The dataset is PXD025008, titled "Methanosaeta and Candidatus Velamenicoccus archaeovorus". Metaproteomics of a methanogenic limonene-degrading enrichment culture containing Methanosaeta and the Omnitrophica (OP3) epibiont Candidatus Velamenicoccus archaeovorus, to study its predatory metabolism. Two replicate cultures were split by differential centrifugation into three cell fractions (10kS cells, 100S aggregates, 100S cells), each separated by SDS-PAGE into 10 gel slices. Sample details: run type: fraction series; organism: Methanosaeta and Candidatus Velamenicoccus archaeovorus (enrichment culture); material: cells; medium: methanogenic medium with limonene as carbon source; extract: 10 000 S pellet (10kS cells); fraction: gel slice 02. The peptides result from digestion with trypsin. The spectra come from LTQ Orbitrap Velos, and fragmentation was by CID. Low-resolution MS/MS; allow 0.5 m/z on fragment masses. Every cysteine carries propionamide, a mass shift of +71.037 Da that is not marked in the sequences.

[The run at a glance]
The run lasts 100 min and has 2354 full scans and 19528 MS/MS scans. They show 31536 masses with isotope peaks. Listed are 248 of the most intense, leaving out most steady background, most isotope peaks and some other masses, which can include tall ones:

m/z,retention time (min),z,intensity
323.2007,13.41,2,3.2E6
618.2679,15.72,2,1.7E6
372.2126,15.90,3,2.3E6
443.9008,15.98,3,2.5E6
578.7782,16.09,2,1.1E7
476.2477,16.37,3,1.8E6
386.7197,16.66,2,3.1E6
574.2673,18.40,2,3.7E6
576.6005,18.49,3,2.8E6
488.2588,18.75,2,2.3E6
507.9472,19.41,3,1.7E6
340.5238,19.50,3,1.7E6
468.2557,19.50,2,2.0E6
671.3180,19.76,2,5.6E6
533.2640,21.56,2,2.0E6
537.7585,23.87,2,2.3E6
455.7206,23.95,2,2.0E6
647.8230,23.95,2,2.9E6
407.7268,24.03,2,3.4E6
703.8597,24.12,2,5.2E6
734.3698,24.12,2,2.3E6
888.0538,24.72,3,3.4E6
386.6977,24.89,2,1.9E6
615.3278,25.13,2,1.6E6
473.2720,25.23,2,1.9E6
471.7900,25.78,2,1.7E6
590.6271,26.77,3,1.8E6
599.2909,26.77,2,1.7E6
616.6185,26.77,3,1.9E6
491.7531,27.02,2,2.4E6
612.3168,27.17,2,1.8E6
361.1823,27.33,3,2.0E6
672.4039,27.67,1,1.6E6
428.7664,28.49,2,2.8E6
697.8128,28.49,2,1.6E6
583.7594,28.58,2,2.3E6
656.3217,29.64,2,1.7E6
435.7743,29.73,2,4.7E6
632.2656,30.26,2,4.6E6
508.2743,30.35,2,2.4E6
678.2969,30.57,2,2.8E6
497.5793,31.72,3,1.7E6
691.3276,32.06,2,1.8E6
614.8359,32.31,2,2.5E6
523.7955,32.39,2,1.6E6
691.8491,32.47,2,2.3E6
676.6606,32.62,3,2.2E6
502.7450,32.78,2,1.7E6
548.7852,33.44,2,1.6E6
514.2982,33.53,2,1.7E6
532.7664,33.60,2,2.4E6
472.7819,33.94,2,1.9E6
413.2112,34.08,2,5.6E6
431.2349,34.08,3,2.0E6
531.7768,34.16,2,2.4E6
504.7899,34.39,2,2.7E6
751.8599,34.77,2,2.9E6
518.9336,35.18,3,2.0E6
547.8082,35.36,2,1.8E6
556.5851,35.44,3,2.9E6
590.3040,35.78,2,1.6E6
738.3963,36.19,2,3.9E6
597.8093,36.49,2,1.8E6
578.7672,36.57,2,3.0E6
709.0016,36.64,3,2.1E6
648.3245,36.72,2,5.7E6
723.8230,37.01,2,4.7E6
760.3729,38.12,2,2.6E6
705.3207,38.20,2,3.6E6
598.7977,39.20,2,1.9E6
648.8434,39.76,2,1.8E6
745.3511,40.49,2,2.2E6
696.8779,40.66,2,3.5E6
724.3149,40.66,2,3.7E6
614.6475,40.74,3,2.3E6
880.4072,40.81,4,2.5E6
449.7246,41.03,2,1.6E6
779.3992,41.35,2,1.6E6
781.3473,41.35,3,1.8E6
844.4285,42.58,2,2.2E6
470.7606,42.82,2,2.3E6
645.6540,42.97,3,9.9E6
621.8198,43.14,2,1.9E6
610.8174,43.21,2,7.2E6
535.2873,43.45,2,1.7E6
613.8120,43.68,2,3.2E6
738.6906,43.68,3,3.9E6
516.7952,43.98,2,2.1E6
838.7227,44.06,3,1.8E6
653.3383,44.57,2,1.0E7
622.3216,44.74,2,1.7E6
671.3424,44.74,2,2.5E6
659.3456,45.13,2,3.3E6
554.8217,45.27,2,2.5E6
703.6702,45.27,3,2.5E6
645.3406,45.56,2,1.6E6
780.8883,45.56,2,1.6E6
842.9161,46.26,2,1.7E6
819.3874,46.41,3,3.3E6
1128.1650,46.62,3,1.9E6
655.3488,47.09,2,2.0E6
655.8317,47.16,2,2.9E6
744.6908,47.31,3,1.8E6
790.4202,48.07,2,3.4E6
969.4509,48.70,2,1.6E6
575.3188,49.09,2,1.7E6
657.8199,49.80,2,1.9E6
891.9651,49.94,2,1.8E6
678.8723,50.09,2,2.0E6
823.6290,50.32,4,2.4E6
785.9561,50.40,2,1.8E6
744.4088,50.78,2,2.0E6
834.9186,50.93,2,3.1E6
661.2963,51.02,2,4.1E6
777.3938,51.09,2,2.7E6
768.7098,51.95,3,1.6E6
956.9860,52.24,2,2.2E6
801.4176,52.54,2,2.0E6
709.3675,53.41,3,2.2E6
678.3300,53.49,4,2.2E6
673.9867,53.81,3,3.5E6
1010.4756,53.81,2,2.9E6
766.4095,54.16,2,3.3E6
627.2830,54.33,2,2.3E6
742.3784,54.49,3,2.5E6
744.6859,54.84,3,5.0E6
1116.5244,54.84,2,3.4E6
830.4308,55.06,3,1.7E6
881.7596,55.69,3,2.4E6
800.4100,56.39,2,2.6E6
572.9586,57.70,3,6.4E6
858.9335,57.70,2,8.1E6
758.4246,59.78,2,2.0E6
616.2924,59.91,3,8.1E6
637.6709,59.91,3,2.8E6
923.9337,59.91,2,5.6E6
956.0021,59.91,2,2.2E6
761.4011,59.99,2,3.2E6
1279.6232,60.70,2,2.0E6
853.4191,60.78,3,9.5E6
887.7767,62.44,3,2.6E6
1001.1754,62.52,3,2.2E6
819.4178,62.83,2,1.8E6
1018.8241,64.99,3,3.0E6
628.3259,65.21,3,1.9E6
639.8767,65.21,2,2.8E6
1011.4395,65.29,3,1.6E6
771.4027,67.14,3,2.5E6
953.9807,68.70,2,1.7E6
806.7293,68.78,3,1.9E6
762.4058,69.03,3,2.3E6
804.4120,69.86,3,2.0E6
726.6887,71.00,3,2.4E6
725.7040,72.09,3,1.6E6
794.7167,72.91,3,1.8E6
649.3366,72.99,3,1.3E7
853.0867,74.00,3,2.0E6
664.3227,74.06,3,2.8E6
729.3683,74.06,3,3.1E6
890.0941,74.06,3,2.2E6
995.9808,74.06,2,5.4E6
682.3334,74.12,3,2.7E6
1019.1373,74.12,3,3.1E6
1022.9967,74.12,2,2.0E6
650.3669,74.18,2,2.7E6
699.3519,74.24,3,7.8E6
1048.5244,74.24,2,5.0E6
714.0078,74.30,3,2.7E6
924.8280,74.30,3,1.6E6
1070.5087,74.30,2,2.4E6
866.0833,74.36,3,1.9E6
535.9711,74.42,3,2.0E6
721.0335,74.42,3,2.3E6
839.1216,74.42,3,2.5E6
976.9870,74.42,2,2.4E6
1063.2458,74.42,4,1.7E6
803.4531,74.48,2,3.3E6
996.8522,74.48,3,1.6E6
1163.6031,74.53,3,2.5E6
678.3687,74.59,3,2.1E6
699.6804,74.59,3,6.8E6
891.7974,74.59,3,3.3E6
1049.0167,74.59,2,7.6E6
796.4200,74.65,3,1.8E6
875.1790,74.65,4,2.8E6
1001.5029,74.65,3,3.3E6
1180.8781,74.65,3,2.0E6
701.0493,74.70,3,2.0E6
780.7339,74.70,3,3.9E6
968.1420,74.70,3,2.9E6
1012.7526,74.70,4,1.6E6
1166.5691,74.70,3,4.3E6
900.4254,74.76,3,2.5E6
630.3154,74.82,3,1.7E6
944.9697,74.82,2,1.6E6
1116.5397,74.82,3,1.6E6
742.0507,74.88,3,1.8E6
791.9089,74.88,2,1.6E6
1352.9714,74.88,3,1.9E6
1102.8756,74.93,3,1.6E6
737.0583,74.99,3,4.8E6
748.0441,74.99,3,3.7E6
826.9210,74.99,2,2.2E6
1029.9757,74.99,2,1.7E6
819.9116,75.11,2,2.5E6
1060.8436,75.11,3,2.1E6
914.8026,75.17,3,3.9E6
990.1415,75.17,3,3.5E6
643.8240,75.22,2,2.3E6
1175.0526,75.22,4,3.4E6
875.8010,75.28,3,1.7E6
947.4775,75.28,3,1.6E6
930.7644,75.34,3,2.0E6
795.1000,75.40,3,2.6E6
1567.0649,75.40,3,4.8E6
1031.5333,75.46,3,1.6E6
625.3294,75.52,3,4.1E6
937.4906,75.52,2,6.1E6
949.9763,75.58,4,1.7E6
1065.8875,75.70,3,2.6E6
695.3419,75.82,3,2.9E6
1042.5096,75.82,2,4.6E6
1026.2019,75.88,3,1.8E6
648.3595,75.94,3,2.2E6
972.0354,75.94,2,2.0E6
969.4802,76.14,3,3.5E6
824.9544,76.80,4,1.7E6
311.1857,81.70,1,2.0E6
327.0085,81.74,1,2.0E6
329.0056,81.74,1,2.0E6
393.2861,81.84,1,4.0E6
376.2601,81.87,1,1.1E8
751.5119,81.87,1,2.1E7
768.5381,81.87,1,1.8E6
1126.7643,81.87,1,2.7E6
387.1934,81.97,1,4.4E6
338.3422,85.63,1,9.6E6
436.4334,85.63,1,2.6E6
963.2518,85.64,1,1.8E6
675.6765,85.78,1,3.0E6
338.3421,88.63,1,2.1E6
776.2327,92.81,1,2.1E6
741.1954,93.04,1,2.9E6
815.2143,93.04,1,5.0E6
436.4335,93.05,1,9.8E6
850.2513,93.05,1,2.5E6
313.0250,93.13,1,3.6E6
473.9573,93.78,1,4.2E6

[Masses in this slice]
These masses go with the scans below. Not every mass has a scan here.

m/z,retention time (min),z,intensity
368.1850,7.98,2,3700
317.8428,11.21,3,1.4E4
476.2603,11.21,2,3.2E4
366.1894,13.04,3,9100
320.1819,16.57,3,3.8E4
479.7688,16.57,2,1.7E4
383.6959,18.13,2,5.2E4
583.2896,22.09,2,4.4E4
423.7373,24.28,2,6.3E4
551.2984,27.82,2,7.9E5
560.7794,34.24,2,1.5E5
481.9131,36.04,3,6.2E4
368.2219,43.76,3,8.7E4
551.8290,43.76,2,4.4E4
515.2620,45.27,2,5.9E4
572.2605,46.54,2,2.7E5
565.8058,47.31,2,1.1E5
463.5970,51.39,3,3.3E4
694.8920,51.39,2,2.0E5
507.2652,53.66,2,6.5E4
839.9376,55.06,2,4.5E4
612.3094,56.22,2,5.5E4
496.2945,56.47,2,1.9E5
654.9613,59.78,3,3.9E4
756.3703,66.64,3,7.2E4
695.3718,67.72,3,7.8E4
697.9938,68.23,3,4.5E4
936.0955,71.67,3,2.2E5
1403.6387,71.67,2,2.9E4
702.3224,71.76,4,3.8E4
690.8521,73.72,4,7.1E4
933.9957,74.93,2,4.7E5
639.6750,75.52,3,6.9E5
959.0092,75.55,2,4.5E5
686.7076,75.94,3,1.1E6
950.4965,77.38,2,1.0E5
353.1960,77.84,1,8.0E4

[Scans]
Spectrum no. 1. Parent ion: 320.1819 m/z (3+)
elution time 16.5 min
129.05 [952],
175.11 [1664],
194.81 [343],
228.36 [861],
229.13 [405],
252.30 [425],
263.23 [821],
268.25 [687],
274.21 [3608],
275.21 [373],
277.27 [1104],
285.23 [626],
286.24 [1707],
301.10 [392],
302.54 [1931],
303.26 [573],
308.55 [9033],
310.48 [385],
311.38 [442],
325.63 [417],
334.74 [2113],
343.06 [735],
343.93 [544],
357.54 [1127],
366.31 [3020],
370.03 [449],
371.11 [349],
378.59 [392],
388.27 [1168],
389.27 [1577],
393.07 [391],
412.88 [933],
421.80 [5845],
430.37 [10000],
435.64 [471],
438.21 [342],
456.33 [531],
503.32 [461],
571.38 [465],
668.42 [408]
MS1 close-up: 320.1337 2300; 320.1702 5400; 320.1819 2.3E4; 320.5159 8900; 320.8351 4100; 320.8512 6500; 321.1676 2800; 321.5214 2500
Peaks accounted for: y1 175.11, y4^2 252.30, y2 274.21, b5-18^2 277.27, b5^2 286.24, y6^2 366.31, y3 388.27, y7^2 430.37, b4 456.33, y4 503.32, b5 571.38
Plausible peptides:
1. VKIDDNVR (secure)

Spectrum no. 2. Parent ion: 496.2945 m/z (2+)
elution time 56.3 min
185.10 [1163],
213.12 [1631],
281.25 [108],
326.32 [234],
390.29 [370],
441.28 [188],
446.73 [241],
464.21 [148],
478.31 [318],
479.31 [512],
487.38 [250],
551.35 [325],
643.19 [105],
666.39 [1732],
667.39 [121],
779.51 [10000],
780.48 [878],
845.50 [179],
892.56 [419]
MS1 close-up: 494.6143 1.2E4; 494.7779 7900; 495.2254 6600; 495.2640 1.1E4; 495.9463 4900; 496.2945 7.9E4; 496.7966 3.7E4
Peaks accounted for: a2 185.10, b2 213.12, b3 326.32, y7^2 390.29, b4 441.28, y8^2 446.73, parent-18^2 487.38, y5 551.35, y6 666.39, y6 13C 667.39, y7 779.51, y7 13C 780.48, b8 845.50, y8 892.56
Plausible peptides:
1. VLLDSFGIK (secure)

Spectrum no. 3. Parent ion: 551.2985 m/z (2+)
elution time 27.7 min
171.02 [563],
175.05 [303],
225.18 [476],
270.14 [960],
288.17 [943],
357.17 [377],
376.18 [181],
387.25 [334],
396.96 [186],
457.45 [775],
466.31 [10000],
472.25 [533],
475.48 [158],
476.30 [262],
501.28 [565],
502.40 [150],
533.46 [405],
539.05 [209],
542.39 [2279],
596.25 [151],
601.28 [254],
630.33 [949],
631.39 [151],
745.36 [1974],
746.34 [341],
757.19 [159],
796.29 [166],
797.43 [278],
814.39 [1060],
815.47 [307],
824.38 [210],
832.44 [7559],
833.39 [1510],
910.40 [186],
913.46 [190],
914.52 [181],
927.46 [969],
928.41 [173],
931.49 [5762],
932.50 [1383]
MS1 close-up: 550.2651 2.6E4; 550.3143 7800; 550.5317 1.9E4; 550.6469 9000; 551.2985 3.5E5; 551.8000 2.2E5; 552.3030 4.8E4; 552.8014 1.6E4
Peaks accounted for: b2 171.02, y1 175.05, b3 270.14, y2 288.17, b4 357.17, y3 387.25, y8^2 466.31, b5 472.25, y4 501.28, y4 13C 502.40, parent-18^2 542.39, b6 601.28, y5 630.33, y5 13C 631.39, y6 745.36, y6 13C 746.34, b8-17 797.43, b8 814.39, b8 13C 815.47, y7 832.44, y7 13C 833.39, b9-17 910.40, y8-18 913.46, b9 927.46, b9 13C 928.41, y8 931.49, y8 13C 932.50
Plausible peptides:
1. AVVSDENVIR (secure)

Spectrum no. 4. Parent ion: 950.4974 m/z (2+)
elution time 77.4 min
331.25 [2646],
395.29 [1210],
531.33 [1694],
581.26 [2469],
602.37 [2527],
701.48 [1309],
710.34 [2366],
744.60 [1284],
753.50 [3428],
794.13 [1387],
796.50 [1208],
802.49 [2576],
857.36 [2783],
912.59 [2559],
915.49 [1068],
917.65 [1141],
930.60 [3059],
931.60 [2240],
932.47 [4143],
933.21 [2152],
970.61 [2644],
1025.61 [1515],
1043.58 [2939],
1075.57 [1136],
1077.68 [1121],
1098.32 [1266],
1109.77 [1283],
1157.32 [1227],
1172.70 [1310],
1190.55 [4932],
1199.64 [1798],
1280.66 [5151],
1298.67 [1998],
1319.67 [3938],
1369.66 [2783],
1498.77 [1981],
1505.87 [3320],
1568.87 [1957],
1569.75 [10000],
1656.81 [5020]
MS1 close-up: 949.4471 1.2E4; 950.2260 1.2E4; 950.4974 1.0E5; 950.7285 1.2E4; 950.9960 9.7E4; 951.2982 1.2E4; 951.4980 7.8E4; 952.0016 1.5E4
Peaks accounted for: y3 331.25, b4 395.29, y5 531.33, b5 581.26, y6 602.37, y7 701.48, b6 710.34, y13-18^2 744.60, y13^2 753.50, y14-18^2 794.13, y8 802.49, b7 857.36, y9 930.60, y9 13C 931.60, b8 970.61, y10-18 1025.61, y10 1043.58, y11-18 1172.70, y11 1190.55, b10 1199.64, b11-18 1280.66, b11 1298.67, y12 1319.67, b12 1369.66, b13 1498.77, y13 1505.87, b14 1569.75, b15 1656.81
Plausible peptides:
1. [-17.0265]-QIAVWEFLQTVAEASPK (secure)

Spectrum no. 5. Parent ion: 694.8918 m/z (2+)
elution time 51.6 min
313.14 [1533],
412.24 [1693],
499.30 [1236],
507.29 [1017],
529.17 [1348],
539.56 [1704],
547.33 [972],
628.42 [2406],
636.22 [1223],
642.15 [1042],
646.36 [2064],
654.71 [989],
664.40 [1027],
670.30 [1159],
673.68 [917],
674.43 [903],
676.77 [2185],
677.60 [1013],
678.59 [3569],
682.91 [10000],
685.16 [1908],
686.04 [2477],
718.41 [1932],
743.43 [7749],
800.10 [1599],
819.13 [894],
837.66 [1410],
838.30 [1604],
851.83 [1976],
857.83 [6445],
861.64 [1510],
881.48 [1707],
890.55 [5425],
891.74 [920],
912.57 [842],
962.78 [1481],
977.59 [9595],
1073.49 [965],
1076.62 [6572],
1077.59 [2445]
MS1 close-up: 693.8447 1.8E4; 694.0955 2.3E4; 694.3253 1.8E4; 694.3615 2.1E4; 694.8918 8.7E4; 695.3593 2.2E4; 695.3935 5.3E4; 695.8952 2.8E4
Peaks accounted for: b4 313.14, b5 412.24, b6 499.30, y5 547.33, b7-18 or y6-18 628.42, y6 or b7 646.36, parent-18^2 686.04, y7 743.43, y8 890.55, y8 13C 891.74, y9 977.59, y10 1076.62, y10 13C 1077.59
Plausible peptides:
1. AAAVVSFPVSAELK (probable)

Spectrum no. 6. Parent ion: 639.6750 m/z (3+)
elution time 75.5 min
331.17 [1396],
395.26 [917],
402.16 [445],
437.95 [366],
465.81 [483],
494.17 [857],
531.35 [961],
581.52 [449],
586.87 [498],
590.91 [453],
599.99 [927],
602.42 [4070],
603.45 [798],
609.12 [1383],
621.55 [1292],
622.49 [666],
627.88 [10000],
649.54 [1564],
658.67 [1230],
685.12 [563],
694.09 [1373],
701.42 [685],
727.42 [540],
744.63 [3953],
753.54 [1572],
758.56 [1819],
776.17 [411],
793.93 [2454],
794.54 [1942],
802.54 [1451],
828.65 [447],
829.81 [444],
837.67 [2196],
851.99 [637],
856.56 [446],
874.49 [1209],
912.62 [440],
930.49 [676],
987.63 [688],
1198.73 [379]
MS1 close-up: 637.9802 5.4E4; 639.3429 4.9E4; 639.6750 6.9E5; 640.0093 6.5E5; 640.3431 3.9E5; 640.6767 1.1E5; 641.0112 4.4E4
Against scan 4, this peptide measures about 17.02 Da heavier. Recurring here: that scan's y3, y5, y6, y7, y8, y9 and y13^2. Moved by the same mass: scan 4's b6 to 727.42, b7 to 874.49, b8 to 987.63.
Peaks accounted for: y3 331.17, b4-17 395.26, y9^2 465.81, b8^2 494.17, y5 531.35, y11-18^2 586.87, b10-18^2 599.99, y6 602.42, y6 13C 603.45, b10^2 609.12, b11-18^2 649.54, b11^2 658.67, b12-18^2 685.12, b12^2 694.09, y7 701.42, b6 727.42, y13-18^2 744.63, y13^2 753.54, b13^2 758.56, b14^2 or y14-18^2 793.93, y8 802.54, b15-18^2 828.65, b15^2 837.67, b7-18 856.56, b7 874.49, y9-18 912.62, y9 930.49, b8 987.63, b10-18 1198.73
Plausible peptides:
1. QIAVWEFLQTVAEASPK (secure)

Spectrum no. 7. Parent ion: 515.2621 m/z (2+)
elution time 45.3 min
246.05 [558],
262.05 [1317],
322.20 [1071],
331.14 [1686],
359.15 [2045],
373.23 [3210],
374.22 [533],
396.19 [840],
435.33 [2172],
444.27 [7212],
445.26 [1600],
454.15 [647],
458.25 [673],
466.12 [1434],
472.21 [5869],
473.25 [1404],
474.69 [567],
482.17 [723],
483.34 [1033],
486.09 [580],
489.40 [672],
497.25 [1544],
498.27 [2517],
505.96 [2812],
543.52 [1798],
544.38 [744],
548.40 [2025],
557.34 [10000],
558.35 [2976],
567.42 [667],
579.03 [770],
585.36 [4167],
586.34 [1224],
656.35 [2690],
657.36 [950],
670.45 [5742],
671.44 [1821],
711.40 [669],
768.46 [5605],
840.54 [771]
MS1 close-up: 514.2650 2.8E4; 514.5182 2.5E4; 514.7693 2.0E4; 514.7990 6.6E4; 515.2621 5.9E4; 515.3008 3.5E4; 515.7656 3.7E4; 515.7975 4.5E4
Peaks accounted for: b2 262.05, y2 322.20, y3 435.33, a4 454.15, y7^2 458.25, b4 482.17, y4 548.40, y5 711.40, y6 768.46
Plausible peptides:
1. NM[+15.9949]GYILFR (probable)

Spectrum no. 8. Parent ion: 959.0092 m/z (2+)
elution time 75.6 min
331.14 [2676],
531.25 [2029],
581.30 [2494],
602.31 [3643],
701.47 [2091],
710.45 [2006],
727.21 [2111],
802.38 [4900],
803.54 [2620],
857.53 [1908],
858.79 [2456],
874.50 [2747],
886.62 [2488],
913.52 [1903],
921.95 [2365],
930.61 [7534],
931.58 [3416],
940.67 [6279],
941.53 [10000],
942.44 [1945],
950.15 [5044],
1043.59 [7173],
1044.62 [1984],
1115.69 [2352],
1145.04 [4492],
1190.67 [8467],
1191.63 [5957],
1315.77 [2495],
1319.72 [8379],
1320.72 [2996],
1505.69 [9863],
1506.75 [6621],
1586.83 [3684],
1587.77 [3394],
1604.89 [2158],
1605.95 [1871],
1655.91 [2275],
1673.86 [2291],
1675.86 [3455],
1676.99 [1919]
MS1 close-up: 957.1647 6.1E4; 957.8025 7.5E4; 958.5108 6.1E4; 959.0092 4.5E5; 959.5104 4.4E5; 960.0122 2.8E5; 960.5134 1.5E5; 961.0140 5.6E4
Same neutral mass as scan 6, at another charge and at about the same time. Recurring here: that scan's b6, b7, y3, y5, y6, y7, y8 and y9.
Peaks accounted for: y3 331.14, y5 531.25, b5-17 581.30, y6 602.31, y7 701.47, b6-17 710.45, b6 727.21, y8 802.38, y8 13C 803.54, b7-17 857.53, b7 874.50, y9-17 913.52, y9 930.61, y9 13C 931.58, parent-18^2 950.15, y10 1043.59, y10 13C 1044.62, b9 1115.69, y11 1190.67, y11 13C 1191.63, b11 1315.77, y12 1319.72, y12 13C 1320.72, y13 1505.69, y13 13C 1506.75, b14 1586.83, b14 13C 1587.77, y14 1604.89, y14 13C 1605.95, b15-18 1655.91, b15 1673.86, y15 1675.86, y15 13C 1676.99
Plausible peptides:
1. QIAVWEFLQTVAEASPK (secure)

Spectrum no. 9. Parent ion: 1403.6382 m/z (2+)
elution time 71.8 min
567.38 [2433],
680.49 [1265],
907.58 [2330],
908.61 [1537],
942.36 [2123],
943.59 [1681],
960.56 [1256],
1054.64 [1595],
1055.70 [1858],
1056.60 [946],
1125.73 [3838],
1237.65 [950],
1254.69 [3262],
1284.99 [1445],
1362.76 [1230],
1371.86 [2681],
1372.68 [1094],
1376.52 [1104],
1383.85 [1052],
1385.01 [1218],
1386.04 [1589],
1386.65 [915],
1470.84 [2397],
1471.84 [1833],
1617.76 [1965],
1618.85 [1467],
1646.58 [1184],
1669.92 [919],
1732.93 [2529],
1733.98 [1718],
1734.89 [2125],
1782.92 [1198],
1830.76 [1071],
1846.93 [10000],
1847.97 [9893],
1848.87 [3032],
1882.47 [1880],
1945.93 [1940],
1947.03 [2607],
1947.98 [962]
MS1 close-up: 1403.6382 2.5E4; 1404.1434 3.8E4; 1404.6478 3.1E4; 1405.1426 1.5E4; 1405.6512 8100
Peaks accounted for: y5 567.38, y6 680.49, y8 907.58, y8 13C 908.61, b9-18 942.36, b9 960.56, y9 1054.64, y10 1125.73, y11-17 1237.65, y11 1254.69, y12 1383.85, y13 1470.84, y13 13C 1471.84, y14 1617.76, y14 13C 1618.85, y15 1732.93, y15 13C 1733.98, y16 1846.93, y16 13C 1847.97, y17 1945.93, y17 13C 1947.03
Plausible peptides:
1. VSNQDDTTVNDM[+15.9949]SEEAFNIIYASVK (secure)

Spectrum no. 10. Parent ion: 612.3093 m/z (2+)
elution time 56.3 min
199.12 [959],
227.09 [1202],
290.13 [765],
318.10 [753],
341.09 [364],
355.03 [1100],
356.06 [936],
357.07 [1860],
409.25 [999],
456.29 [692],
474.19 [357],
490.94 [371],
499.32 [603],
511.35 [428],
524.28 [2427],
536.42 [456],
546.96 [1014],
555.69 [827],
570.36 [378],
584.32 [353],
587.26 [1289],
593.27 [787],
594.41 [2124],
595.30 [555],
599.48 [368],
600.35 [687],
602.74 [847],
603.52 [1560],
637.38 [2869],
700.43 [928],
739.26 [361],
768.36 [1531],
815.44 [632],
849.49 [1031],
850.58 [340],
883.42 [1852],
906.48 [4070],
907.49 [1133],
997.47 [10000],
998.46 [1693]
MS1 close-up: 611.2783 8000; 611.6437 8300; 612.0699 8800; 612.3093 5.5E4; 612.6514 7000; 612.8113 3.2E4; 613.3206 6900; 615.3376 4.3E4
Peaks accounted for: a2 199.12, b2 227.09, b3 341.09, y3 409.25, b4 456.29, y8^2 499.32, y4 524.28, y9-18^2 546.96, y9^2 555.69, b5-17 570.36, b5 587.26, parent-18^2 603.52, y5 637.38, b6 700.43, y6 768.36, b7 815.44, y7 883.42, y8 997.47, y8 13C 998.46
Plausible peptides:
1. IINDMLDFSR (secure)

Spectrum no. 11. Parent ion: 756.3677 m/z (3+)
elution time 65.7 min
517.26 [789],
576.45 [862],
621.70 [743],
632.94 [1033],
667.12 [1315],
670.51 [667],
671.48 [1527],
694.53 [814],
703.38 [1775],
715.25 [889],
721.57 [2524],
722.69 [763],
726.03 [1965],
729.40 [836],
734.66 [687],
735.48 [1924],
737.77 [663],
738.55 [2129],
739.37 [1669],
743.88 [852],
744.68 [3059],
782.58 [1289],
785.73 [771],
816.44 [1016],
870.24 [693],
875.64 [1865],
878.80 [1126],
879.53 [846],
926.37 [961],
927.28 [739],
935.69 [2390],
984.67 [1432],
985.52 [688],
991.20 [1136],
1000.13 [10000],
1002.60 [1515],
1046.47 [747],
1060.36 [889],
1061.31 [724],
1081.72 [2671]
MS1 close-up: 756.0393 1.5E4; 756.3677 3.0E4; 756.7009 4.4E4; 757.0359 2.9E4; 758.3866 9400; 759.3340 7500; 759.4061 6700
Peaks accounted for: b11^2 621.70, b12^2 671.48, b13^2 735.48, b15^2 878.80, y7 926.37, b16^2 935.69, b17-18^2 991.20, b17^2 1000.13, b9 1046.47, b18^2 1081.72
Plausible peptides:
1. MIENTAKEEPVVQTWLEYS (secure)

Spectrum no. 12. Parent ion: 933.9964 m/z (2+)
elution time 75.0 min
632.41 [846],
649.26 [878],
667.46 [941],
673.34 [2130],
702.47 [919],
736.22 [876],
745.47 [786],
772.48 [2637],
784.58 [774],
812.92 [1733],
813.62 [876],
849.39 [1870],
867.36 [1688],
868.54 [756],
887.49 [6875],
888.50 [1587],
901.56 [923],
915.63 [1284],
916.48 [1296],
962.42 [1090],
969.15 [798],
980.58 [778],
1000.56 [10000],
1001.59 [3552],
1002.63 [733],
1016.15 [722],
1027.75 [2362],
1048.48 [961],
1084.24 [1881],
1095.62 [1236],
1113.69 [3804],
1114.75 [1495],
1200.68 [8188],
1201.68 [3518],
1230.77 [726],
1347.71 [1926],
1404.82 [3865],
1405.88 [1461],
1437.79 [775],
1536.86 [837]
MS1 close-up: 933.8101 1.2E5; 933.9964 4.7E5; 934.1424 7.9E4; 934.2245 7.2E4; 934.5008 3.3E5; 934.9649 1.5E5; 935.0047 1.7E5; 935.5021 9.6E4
Peaks accounted for: b6-18 649.26, b6 667.46, y6 673.34, b7-18 736.22, y7 772.48, y14^2 784.58, y15^2 812.92, b8-18 849.39, b8 867.36, b8 13C 868.54, y8 887.49, y8 13C 888.50, b9-18 962.42, b9 980.58, y9 1000.56, y9 13C 1001.59, b10 or y10-18 1095.62, y10 1113.69, y10 13C 1114.75, y11 1200.68, y11 13C 1201.68, y12 1347.71, y13 1404.82, y13 13C 1405.88, b13 1437.79, b14 1536.86
Plausible peptides:
1. LEGYGFSILDVQDVLAK (secure)

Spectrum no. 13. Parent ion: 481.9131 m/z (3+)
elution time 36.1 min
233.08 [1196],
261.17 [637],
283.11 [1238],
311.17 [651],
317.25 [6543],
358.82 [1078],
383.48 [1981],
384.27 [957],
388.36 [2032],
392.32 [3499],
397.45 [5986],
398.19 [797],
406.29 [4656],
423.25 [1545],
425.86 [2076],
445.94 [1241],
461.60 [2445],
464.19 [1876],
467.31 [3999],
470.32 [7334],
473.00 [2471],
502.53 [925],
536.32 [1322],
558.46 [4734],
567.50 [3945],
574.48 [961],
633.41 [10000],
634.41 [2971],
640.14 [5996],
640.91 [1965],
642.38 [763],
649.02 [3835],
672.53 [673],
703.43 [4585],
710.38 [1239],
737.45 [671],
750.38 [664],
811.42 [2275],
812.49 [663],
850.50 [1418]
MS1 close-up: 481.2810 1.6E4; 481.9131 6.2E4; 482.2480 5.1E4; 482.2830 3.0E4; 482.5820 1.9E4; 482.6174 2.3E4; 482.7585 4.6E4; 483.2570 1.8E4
Peaks accounted for: a2 283.11, b2 311.17, y5^2 317.25, y6-18^2 358.82, b6-18^2 397.45, b6^2 406.29, y3 423.25, b7-18^2 445.94, b3 467.31, b8-18^2 502.53, y4 536.32, y9^2 567.50, y5 633.41, y5 13C 634.41, y10^2 649.02, b5 710.38, b6 811.42, b6 13C 812.49
Plausible peptides:
1. FYRENTPLFEK (secure)

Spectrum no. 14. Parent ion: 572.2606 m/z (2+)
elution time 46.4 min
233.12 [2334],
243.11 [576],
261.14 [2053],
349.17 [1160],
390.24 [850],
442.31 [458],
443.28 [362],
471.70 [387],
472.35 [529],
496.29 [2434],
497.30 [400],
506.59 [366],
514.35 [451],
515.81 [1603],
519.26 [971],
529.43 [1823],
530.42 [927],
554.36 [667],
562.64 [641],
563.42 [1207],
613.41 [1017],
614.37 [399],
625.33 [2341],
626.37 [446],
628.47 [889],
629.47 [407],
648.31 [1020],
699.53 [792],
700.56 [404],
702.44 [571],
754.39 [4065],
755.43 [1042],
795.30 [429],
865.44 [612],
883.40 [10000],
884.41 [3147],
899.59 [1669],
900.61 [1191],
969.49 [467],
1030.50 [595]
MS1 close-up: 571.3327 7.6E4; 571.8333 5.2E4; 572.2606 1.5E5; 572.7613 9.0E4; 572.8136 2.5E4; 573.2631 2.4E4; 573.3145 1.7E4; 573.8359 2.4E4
Peaks accounted for: a2 233.12, b2-18 243.11, b2 261.14, y2 349.17, b3 390.24, y6^2 442.31, y3 496.29, y3 13C 497.30, y7^2 515.81, b4 519.26, parent-18^2 563.42, y4 625.33, y4 13C 626.37, b5 648.31, y5 754.39, y5 13C 755.43, b6 795.30, y6-18 865.44, y6 883.40, y6 13C 884.41, b7 969.49, y7 1030.50
Plausible peptides:
1. LFEEEFCR (secure)

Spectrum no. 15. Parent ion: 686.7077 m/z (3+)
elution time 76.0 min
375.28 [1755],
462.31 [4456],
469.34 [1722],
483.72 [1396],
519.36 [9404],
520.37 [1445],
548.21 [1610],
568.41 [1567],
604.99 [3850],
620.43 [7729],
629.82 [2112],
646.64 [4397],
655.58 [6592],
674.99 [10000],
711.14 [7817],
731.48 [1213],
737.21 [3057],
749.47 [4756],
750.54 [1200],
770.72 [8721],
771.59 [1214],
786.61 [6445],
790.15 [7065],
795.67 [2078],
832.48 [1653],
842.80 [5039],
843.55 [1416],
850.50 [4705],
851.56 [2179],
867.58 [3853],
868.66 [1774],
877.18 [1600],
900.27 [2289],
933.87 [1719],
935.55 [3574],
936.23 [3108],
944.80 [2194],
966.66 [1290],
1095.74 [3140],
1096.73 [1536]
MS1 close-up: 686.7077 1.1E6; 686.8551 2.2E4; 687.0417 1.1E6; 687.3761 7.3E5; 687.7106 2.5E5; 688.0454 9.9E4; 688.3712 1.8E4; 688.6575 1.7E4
Peaks accounted for: y3 375.28, y4 462.31, b5 469.34, b10^2 483.72, y5 519.36, y5 13C 520.37, b11^2 548.21, b6 568.41, b12^2 604.99, y6 620.43, b13-18^2 646.64, b13^2 655.58, b14-18^2 711.14, y7-18 731.48, y7 749.47, y7 13C 750.54, b15^2 770.72, b16-18^2 790.15, y15^2 795.67, y8-18 832.48, b17^2 842.80, y8 850.50, y8 13C 851.56, b9 867.58, b9 13C 868.66, b18-18^2 877.18, y17-18^2 900.27, b19-18^2 933.87, y18^2 944.80, b10 966.66, b11 1095.74, b11 13C 1096.73
Plausible peptides:
1. VAANLVDAIVELTETGSSLR (secure)

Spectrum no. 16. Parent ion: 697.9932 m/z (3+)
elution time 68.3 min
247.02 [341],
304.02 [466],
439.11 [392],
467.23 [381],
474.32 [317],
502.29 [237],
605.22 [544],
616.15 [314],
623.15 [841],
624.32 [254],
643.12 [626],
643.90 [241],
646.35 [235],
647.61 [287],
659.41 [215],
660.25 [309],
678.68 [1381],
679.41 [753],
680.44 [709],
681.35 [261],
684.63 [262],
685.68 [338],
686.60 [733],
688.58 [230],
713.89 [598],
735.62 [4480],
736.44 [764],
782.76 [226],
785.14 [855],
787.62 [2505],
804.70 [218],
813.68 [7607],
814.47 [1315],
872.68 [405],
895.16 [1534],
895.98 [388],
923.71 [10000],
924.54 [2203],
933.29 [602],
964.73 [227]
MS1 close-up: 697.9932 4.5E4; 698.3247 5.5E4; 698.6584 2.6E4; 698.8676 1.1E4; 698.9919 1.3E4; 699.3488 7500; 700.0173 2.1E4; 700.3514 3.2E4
Peaks accounted for: b2 247.02, b3 304.02, a4 439.11, b4 467.23, b6 623.15, b6 13C 624.32, y12^2 678.68, y13^2 735.62, y14^2 785.14, y15^2 813.68, y16^2 895.16, y17^2 923.71
Plausible peptides:
1. DMGYGVIEEDLVSASDHVR (probable)

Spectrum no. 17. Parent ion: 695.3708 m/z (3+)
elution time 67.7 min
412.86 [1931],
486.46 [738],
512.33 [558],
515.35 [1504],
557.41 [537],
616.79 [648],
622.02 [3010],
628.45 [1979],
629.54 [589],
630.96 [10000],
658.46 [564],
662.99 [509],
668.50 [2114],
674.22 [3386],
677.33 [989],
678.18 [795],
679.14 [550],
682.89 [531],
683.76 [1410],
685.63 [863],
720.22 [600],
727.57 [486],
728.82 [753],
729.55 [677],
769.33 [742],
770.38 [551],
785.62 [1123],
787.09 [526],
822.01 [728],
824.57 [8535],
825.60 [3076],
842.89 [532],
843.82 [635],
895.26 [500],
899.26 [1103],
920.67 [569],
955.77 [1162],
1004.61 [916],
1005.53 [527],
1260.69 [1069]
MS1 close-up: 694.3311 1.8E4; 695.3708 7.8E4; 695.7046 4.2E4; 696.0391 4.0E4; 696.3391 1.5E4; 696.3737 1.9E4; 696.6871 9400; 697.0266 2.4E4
Peaks accounted for: y7^2 412.86, y8^2 486.46, b4 512.33, y4 515.35, b9^2 557.41, b10-18^2 622.02, y5 628.45, y5 13C 629.54, b10^2 630.96, y11^2 658.46, y6 727.57, b12^2 728.82, b6 769.33, b13^2 785.62, y13^2 787.09, y7 824.57, y7 13C 825.60, b15^2 or y15-18^2 899.26, b16^2 955.77, b10 1260.69
Plausible peptides:
1. LRIEWADDNM[+15.9949]PVLNLIR (secure)

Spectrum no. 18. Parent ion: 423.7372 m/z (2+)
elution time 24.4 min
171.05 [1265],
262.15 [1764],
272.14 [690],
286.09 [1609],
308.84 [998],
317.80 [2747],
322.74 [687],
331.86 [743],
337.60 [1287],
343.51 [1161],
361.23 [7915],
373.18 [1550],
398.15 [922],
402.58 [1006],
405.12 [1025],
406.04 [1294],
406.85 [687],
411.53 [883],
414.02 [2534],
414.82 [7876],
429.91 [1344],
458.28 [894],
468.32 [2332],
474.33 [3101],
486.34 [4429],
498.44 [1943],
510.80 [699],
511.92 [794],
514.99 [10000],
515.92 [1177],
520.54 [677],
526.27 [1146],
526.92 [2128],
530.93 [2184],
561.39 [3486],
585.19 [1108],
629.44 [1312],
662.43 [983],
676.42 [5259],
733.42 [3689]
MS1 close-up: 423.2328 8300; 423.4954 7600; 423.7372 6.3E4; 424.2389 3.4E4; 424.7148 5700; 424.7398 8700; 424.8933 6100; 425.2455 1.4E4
Peaks accounted for: b2 171.05, y2 262.15, y5-18^2 272.14, b3 286.09, y3 361.23, b4 373.18, parent-18^2 414.82, a5 458.28, b5-18 468.32, y4 474.33, b5 486.34, y5 561.39, y6 676.42, y7 733.42
Plausible peptides:
1. LGDSIVSR (secure)

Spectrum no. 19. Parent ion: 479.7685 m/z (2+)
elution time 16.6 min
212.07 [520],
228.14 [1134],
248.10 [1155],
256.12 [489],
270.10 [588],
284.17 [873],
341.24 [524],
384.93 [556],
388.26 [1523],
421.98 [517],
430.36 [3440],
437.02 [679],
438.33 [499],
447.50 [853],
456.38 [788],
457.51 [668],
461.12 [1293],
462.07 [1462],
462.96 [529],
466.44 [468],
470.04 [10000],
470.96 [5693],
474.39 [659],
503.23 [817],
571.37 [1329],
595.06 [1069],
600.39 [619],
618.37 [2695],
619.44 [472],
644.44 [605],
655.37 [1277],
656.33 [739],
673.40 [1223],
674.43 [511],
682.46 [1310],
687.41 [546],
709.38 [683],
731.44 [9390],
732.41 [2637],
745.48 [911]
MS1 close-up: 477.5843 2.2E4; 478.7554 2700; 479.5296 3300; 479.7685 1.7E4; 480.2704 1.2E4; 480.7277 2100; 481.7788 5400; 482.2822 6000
Same neutral mass as scan 1, in a different charge state and at about the same time. The peaks in common include scan 1's b4, b5, y3, y4 and y7^2.
Peaks accounted for: b2 228.14, b3 341.24, y3 388.26, y7^2 430.36, b4-18 438.33, b4 456.38, y4 503.23, b5 571.37, y5-18 600.39, y5 618.37, y5 13C 619.44, y6 731.44, y6 13C 732.41
Plausible peptides:
1. VKIDDNVR (secure)

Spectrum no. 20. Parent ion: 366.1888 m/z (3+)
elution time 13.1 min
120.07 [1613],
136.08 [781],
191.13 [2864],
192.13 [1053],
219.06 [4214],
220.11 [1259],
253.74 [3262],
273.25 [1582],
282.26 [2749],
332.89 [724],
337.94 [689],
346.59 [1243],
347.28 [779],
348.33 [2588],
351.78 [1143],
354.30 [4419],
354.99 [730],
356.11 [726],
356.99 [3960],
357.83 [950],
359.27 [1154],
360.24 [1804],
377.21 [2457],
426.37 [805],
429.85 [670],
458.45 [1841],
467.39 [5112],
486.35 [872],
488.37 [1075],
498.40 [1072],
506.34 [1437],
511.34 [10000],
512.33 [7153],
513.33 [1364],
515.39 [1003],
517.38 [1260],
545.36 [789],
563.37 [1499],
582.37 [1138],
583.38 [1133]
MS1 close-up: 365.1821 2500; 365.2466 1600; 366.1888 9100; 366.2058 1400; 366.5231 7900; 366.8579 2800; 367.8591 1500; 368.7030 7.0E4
Peaks accounted for: y4^2 253.74, y5^2 282.26, b6-18^2 351.78, y3-18 359.27, y3 377.21, y8^2 467.39, y4 506.34, y5-18 545.36, y5 563.37
Plausible peptides:
1. YKELGETEK (secure)

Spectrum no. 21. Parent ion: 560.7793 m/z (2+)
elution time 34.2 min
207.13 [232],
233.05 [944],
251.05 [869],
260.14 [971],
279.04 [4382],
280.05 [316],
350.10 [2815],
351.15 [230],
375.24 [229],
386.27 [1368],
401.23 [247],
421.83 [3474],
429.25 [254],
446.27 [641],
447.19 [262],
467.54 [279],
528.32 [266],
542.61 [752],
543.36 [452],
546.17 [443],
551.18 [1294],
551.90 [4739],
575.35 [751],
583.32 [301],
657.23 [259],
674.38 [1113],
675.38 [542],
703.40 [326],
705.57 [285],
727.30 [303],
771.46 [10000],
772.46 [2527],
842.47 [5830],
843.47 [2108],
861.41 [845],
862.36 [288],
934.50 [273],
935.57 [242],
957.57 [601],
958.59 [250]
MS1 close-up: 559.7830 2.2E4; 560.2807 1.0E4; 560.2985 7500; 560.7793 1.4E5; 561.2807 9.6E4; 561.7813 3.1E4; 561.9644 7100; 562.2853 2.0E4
Peaks accounted for: a2 251.05, y2 260.14, b2 279.04, b3 350.10, b3 13C 351.15, y3 375.24, y7^2 386.27, y8^2 421.83, y4 446.27, b4 447.19, b5-18 528.32, b5 546.17, parent-18^2 551.90, y5 575.35, y6 674.38, y7 771.46, y7 13C 772.46, y8 842.47, y8 13C 843.47, b8 861.41, b8 13C 862.36, y9 957.57, y9 13C 958.59
Plausible peptides:
1. YDAPVEADLK (secure)

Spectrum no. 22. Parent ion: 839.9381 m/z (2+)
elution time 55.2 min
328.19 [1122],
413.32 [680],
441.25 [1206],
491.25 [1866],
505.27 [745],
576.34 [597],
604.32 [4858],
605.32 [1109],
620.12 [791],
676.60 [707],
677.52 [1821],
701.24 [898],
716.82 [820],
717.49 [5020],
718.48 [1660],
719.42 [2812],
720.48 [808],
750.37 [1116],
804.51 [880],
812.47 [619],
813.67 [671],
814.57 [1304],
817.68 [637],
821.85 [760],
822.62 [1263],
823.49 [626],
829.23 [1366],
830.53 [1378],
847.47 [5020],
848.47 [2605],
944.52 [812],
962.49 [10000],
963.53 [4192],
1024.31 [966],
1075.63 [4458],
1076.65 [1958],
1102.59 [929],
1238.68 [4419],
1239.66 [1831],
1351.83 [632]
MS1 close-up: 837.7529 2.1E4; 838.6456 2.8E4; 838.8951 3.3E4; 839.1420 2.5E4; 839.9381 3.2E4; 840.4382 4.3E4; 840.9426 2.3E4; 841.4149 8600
Peaks accounted for: b3 328.19, a4 413.32, b4 441.25, a5 576.34, b5 604.32, b5 13C 605.32, y11^2 620.12, y12^2 676.60, b6 717.49, b6 13C 718.48, y7 750.37, a7 804.51, b7-18 814.57, y8 847.47, y8 13C 848.47, y9-18 944.52, y9 962.49, y9 13C 963.53, y10 1075.63, y10 13C 1076.65, y11 1238.68, y11 13C 1239.66, y12 1351.83
Plausible peptides:
1. IDVIYIDPPYNTGAK (probable)

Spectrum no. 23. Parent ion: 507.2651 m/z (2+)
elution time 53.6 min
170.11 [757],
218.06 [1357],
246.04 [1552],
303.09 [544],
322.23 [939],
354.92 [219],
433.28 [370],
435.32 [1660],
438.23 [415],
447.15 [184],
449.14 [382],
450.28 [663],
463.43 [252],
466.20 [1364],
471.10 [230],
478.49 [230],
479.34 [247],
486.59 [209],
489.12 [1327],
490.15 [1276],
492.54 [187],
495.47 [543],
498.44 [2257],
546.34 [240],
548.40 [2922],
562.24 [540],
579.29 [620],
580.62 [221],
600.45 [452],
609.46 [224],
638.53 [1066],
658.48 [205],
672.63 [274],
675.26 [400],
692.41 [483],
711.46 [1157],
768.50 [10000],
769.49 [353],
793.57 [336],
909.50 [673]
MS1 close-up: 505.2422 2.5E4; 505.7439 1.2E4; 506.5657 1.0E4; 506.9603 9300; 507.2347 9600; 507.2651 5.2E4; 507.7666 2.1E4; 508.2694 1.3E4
Compared with scan 7, the neutral mass is about 15.99 Da lighter. The peaks in common include that scan's y2, y3, y4, y5 and y6. Moved by the same mass, divided by the ion's charge: that scan's b2 to 246.04, b4 to 466.20, y7^2 to 450.28.
Peaks accounted for: a2 218.06, b2 246.04, b3 303.09, y2 322.23, y3 435.32, a4 438.23, b4-17 449.14, y7^2 450.28, b4 466.20, parent-18^2 498.44, y4 548.40, b5-17 562.24, b5 579.29, b6-17 675.26, b6 692.41, y5 711.46, y6 768.50, y6 13C 769.49
Plausible peptides:
1. NMGYILFR (secure)

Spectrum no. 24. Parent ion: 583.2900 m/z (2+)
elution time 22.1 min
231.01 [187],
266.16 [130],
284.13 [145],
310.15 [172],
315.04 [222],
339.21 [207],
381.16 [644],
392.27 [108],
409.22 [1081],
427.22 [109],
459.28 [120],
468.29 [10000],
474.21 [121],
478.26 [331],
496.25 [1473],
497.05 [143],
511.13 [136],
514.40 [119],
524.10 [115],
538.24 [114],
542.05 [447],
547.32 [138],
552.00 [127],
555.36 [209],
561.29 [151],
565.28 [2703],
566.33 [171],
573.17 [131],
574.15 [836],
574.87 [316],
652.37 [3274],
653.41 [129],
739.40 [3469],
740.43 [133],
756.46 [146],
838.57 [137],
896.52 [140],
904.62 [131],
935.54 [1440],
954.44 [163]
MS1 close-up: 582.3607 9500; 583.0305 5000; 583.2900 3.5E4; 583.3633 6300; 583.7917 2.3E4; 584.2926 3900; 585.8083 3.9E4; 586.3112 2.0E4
Peaks accounted for: b4-18 409.22, y9^2 468.29, b5-18 496.25, b5-18 13C 497.05, y5 555.36, parent-18^2 574.15, y6 652.37, y6 13C 653.41, y7 739.40, y7 13C 740.43, y9 935.54
Plausible peptides:
1. ETPVSPYSASK (secure)

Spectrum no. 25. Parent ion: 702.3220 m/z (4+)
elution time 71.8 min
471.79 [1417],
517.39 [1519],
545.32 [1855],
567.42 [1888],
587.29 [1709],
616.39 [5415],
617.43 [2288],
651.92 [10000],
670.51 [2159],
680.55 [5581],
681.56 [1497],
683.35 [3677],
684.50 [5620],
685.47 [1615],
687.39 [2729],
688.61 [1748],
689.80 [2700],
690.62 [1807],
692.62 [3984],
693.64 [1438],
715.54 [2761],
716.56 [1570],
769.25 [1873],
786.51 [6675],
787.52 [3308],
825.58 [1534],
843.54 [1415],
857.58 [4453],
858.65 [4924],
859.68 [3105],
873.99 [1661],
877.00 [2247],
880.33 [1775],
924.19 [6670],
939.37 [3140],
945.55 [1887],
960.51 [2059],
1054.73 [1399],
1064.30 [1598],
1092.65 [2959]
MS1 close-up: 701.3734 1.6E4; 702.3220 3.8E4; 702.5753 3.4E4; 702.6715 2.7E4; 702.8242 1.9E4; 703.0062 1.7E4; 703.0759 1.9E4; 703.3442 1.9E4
Same neutral mass as scan 9, at another charge and at about the same time. The peaks in common include scan 9's b9, y5, y6 and y9.
Peaks accounted for: y5 567.42, y6 680.55, y6 13C 681.56, y12^2 692.62, b16^2 877.00, y16^2 924.19, b9 960.51, y9 1054.73, b19^2 1064.30
Plausible peptides:
1. VSNQDDTTVNDM[+15.9949]SEEAFNIIYASVK (uncertain)

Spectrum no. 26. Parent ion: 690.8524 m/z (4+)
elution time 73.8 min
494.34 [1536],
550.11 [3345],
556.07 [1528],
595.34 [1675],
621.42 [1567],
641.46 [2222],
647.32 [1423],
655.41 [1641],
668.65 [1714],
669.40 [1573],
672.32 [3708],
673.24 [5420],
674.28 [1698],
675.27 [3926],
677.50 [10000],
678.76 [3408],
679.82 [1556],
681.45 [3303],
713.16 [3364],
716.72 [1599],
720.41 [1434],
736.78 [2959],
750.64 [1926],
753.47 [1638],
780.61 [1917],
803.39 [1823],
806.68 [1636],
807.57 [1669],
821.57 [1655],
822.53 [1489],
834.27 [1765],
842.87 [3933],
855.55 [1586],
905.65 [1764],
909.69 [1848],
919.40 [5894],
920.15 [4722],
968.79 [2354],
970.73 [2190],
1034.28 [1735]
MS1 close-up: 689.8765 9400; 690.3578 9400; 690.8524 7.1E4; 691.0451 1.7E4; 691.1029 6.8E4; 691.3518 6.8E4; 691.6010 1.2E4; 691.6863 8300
Peaks accounted for: -
Plausible peptides: no reliable match

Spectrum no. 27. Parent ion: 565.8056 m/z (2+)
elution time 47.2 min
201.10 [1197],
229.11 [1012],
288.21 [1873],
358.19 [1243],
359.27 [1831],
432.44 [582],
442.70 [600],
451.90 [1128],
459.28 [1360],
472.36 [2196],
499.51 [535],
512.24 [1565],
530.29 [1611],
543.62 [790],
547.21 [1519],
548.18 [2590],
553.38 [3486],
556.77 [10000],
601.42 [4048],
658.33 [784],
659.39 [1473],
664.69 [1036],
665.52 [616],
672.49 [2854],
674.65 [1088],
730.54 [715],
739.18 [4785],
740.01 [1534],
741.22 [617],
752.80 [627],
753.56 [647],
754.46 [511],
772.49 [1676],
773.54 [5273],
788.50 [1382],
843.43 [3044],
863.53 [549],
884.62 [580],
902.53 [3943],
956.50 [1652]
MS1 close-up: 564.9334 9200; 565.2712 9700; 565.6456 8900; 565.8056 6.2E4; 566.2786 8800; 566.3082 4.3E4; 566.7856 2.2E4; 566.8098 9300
Peaks accounted for: a2 201.10, b2 229.11, y2 288.21, b3 358.19, y3 359.27, y8-18^2 442.70, y8^2 451.90, b4 459.28, y4 472.36, y9-18^2 499.51, b5-18 512.24, b5 530.29, parent-18^2 556.77, y5 601.42, b6 659.39, y6 672.49, b7 772.49, y7 773.54, b8 843.43, y8-18 884.62, y8 902.53, b9 956.50
Plausible peptides:
1. DLETAELAIR (secure)

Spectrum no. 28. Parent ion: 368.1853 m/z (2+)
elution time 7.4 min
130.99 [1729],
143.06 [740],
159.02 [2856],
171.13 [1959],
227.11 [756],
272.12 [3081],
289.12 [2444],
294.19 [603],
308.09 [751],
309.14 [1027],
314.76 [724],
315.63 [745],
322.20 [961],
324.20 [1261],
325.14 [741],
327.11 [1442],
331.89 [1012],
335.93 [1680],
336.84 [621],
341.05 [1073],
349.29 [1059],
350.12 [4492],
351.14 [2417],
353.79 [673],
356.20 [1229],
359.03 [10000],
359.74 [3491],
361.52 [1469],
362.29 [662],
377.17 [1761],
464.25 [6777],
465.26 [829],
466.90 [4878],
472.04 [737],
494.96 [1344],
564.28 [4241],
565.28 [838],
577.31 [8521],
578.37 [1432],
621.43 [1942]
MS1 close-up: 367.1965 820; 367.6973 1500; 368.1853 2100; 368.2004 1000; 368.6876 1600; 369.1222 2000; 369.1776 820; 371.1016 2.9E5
Peaks accounted for: a2 130.99, b2 159.02, b3 272.12, y5^2 289.12, y6-18^2 315.63, parent-18^2 359.03, y3 377.17, y4 464.25, y4 13C 465.26, y5 577.31, y5 13C 578.37
Plausible peptides:
1. SALSSDR (probable)

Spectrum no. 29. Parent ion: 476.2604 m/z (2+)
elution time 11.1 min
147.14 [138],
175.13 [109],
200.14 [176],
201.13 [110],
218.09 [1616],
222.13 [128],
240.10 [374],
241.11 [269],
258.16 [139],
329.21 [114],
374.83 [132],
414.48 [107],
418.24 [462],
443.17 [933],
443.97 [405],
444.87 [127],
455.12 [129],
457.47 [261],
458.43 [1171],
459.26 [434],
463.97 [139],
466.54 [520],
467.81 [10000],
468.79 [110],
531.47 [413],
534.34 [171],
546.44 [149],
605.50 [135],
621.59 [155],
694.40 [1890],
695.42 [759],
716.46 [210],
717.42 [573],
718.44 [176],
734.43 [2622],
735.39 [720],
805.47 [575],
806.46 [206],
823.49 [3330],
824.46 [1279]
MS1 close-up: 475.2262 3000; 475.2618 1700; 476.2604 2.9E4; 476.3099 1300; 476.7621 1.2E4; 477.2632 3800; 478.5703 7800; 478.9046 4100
Peaks accounted for: y1 147.14, y2 218.09, b2-18 240.10, y4 418.24, y5 531.47, b4 534.34, y6 694.40, y6 13C 695.42, b6-18 716.46, b6-17 717.42, b6-17 13C 718.44, b6 734.43, b6 13C 735.39, y7 823.49, y7 13C 824.46
Plausible peptides:
1. KEYIAEAK (secure)

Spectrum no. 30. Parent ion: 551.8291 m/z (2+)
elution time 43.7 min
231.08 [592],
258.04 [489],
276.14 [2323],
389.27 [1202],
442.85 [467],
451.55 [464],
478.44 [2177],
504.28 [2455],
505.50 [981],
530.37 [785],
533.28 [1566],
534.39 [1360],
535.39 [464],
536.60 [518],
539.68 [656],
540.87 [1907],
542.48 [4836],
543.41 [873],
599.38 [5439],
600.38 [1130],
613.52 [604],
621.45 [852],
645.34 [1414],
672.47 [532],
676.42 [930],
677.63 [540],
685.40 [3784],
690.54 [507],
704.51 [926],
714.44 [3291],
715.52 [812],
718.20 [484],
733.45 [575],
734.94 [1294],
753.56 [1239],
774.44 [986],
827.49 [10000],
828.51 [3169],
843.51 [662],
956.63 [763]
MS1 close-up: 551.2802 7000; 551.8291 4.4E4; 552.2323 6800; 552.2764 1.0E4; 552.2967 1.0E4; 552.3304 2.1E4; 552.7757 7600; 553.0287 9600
Peaks accounted for: b2-18 258.04, b2 276.14, b3 389.27, y8^2 478.44, b4 504.28, parent-18^2 542.48, y5 599.38, y5 13C 600.38, y6 714.44, y6 13C 715.52, y7 827.49, y7 13C 828.51, b7 843.51, b8 956.63
Plausible peptides:
1. FKIDPEIIK (secure)

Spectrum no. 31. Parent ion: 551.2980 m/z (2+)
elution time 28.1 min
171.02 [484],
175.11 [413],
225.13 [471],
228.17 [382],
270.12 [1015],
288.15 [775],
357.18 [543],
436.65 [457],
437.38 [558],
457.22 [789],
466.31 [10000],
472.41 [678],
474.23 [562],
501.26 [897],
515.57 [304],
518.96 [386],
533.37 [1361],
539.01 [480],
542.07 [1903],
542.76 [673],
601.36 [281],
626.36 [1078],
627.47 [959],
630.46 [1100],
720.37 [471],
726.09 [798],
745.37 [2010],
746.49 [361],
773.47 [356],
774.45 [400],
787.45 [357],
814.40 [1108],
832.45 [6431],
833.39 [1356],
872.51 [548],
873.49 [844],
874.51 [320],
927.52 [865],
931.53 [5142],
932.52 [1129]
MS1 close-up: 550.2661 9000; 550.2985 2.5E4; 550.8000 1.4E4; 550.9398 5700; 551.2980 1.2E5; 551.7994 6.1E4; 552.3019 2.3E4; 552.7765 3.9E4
Same precursor as scan 3 and at about the same time. Recurring here: scan 3's y1, y2, y4, y5, y6, y7, y8 and y8^2.
Peaks accounted for: b2 171.02, y1 175.11, b3 270.12, y2 288.15, b4 357.18, y8^2 466.31, y4 501.26, parent-18^2 542.07, b6 601.36, y5 630.46, y6 745.37, y6 13C 746.49, b8 814.40, y7 832.45, y7 13C 833.39, b9 927.52, y8 931.53, y8 13C 932.52
Plausible peptides:
1. AVVSDENVIR (secure)

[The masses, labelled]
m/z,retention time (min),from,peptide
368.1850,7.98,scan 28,SALSSDR
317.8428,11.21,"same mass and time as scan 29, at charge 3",KEYIAEAK
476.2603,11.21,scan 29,KEYIAEAK
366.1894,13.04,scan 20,YKELGETEK
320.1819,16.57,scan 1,VKIDDNVR
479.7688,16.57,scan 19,VKIDDNVR
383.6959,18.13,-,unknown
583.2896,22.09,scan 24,ETPVSPYSASK
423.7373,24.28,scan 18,LGDSIVSR
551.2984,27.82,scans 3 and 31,AVVSDENVIR
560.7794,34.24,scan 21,YDAPVEADLK
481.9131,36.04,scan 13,FYRENTPLFEK
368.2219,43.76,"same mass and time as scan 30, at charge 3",FKIDPEIIK
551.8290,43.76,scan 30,FKIDPEIIK
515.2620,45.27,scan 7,NM[+15.9949]GYILFR
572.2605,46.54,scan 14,LFEEEFCR
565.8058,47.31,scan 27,DLETAELAIR
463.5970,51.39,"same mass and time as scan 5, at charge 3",AAAVVSFPVSAELK
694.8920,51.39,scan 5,AAAVVSFPVSAELK
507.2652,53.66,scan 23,NMGYILFR
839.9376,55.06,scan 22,IDVIYIDPPYNTGAK
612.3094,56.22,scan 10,IINDMLDFSR
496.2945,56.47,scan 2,VLLDSFGIK
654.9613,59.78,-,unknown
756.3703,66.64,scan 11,MIENTAKEEPVVQTWLEYS
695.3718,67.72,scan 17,LRIEWADDNM[+15.9949]PVLNLIR
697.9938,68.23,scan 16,DMGYGVIEEDLVSASDHVR
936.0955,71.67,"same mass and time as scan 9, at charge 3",VSNQDDTTVNDM[+15.9949]SEEAFNIIYASVK
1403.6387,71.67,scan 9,VSNQDDTTVNDM[+15.9949]SEEAFNIIYASVK
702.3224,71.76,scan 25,VSNQDDTTVNDM[+15.9949]SEEAFNIIYASVK (uncertain)
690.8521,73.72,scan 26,unknown
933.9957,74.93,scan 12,LEGYGFSILDVQDVLAK
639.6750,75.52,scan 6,QIAVWEFLQTVAEASPK
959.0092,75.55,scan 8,QIAVWEFLQTVAEASPK
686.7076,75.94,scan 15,VAANLVDAIVELTETGSSLR
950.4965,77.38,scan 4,[-17.0265]-QIAVWEFLQTVAEASPK
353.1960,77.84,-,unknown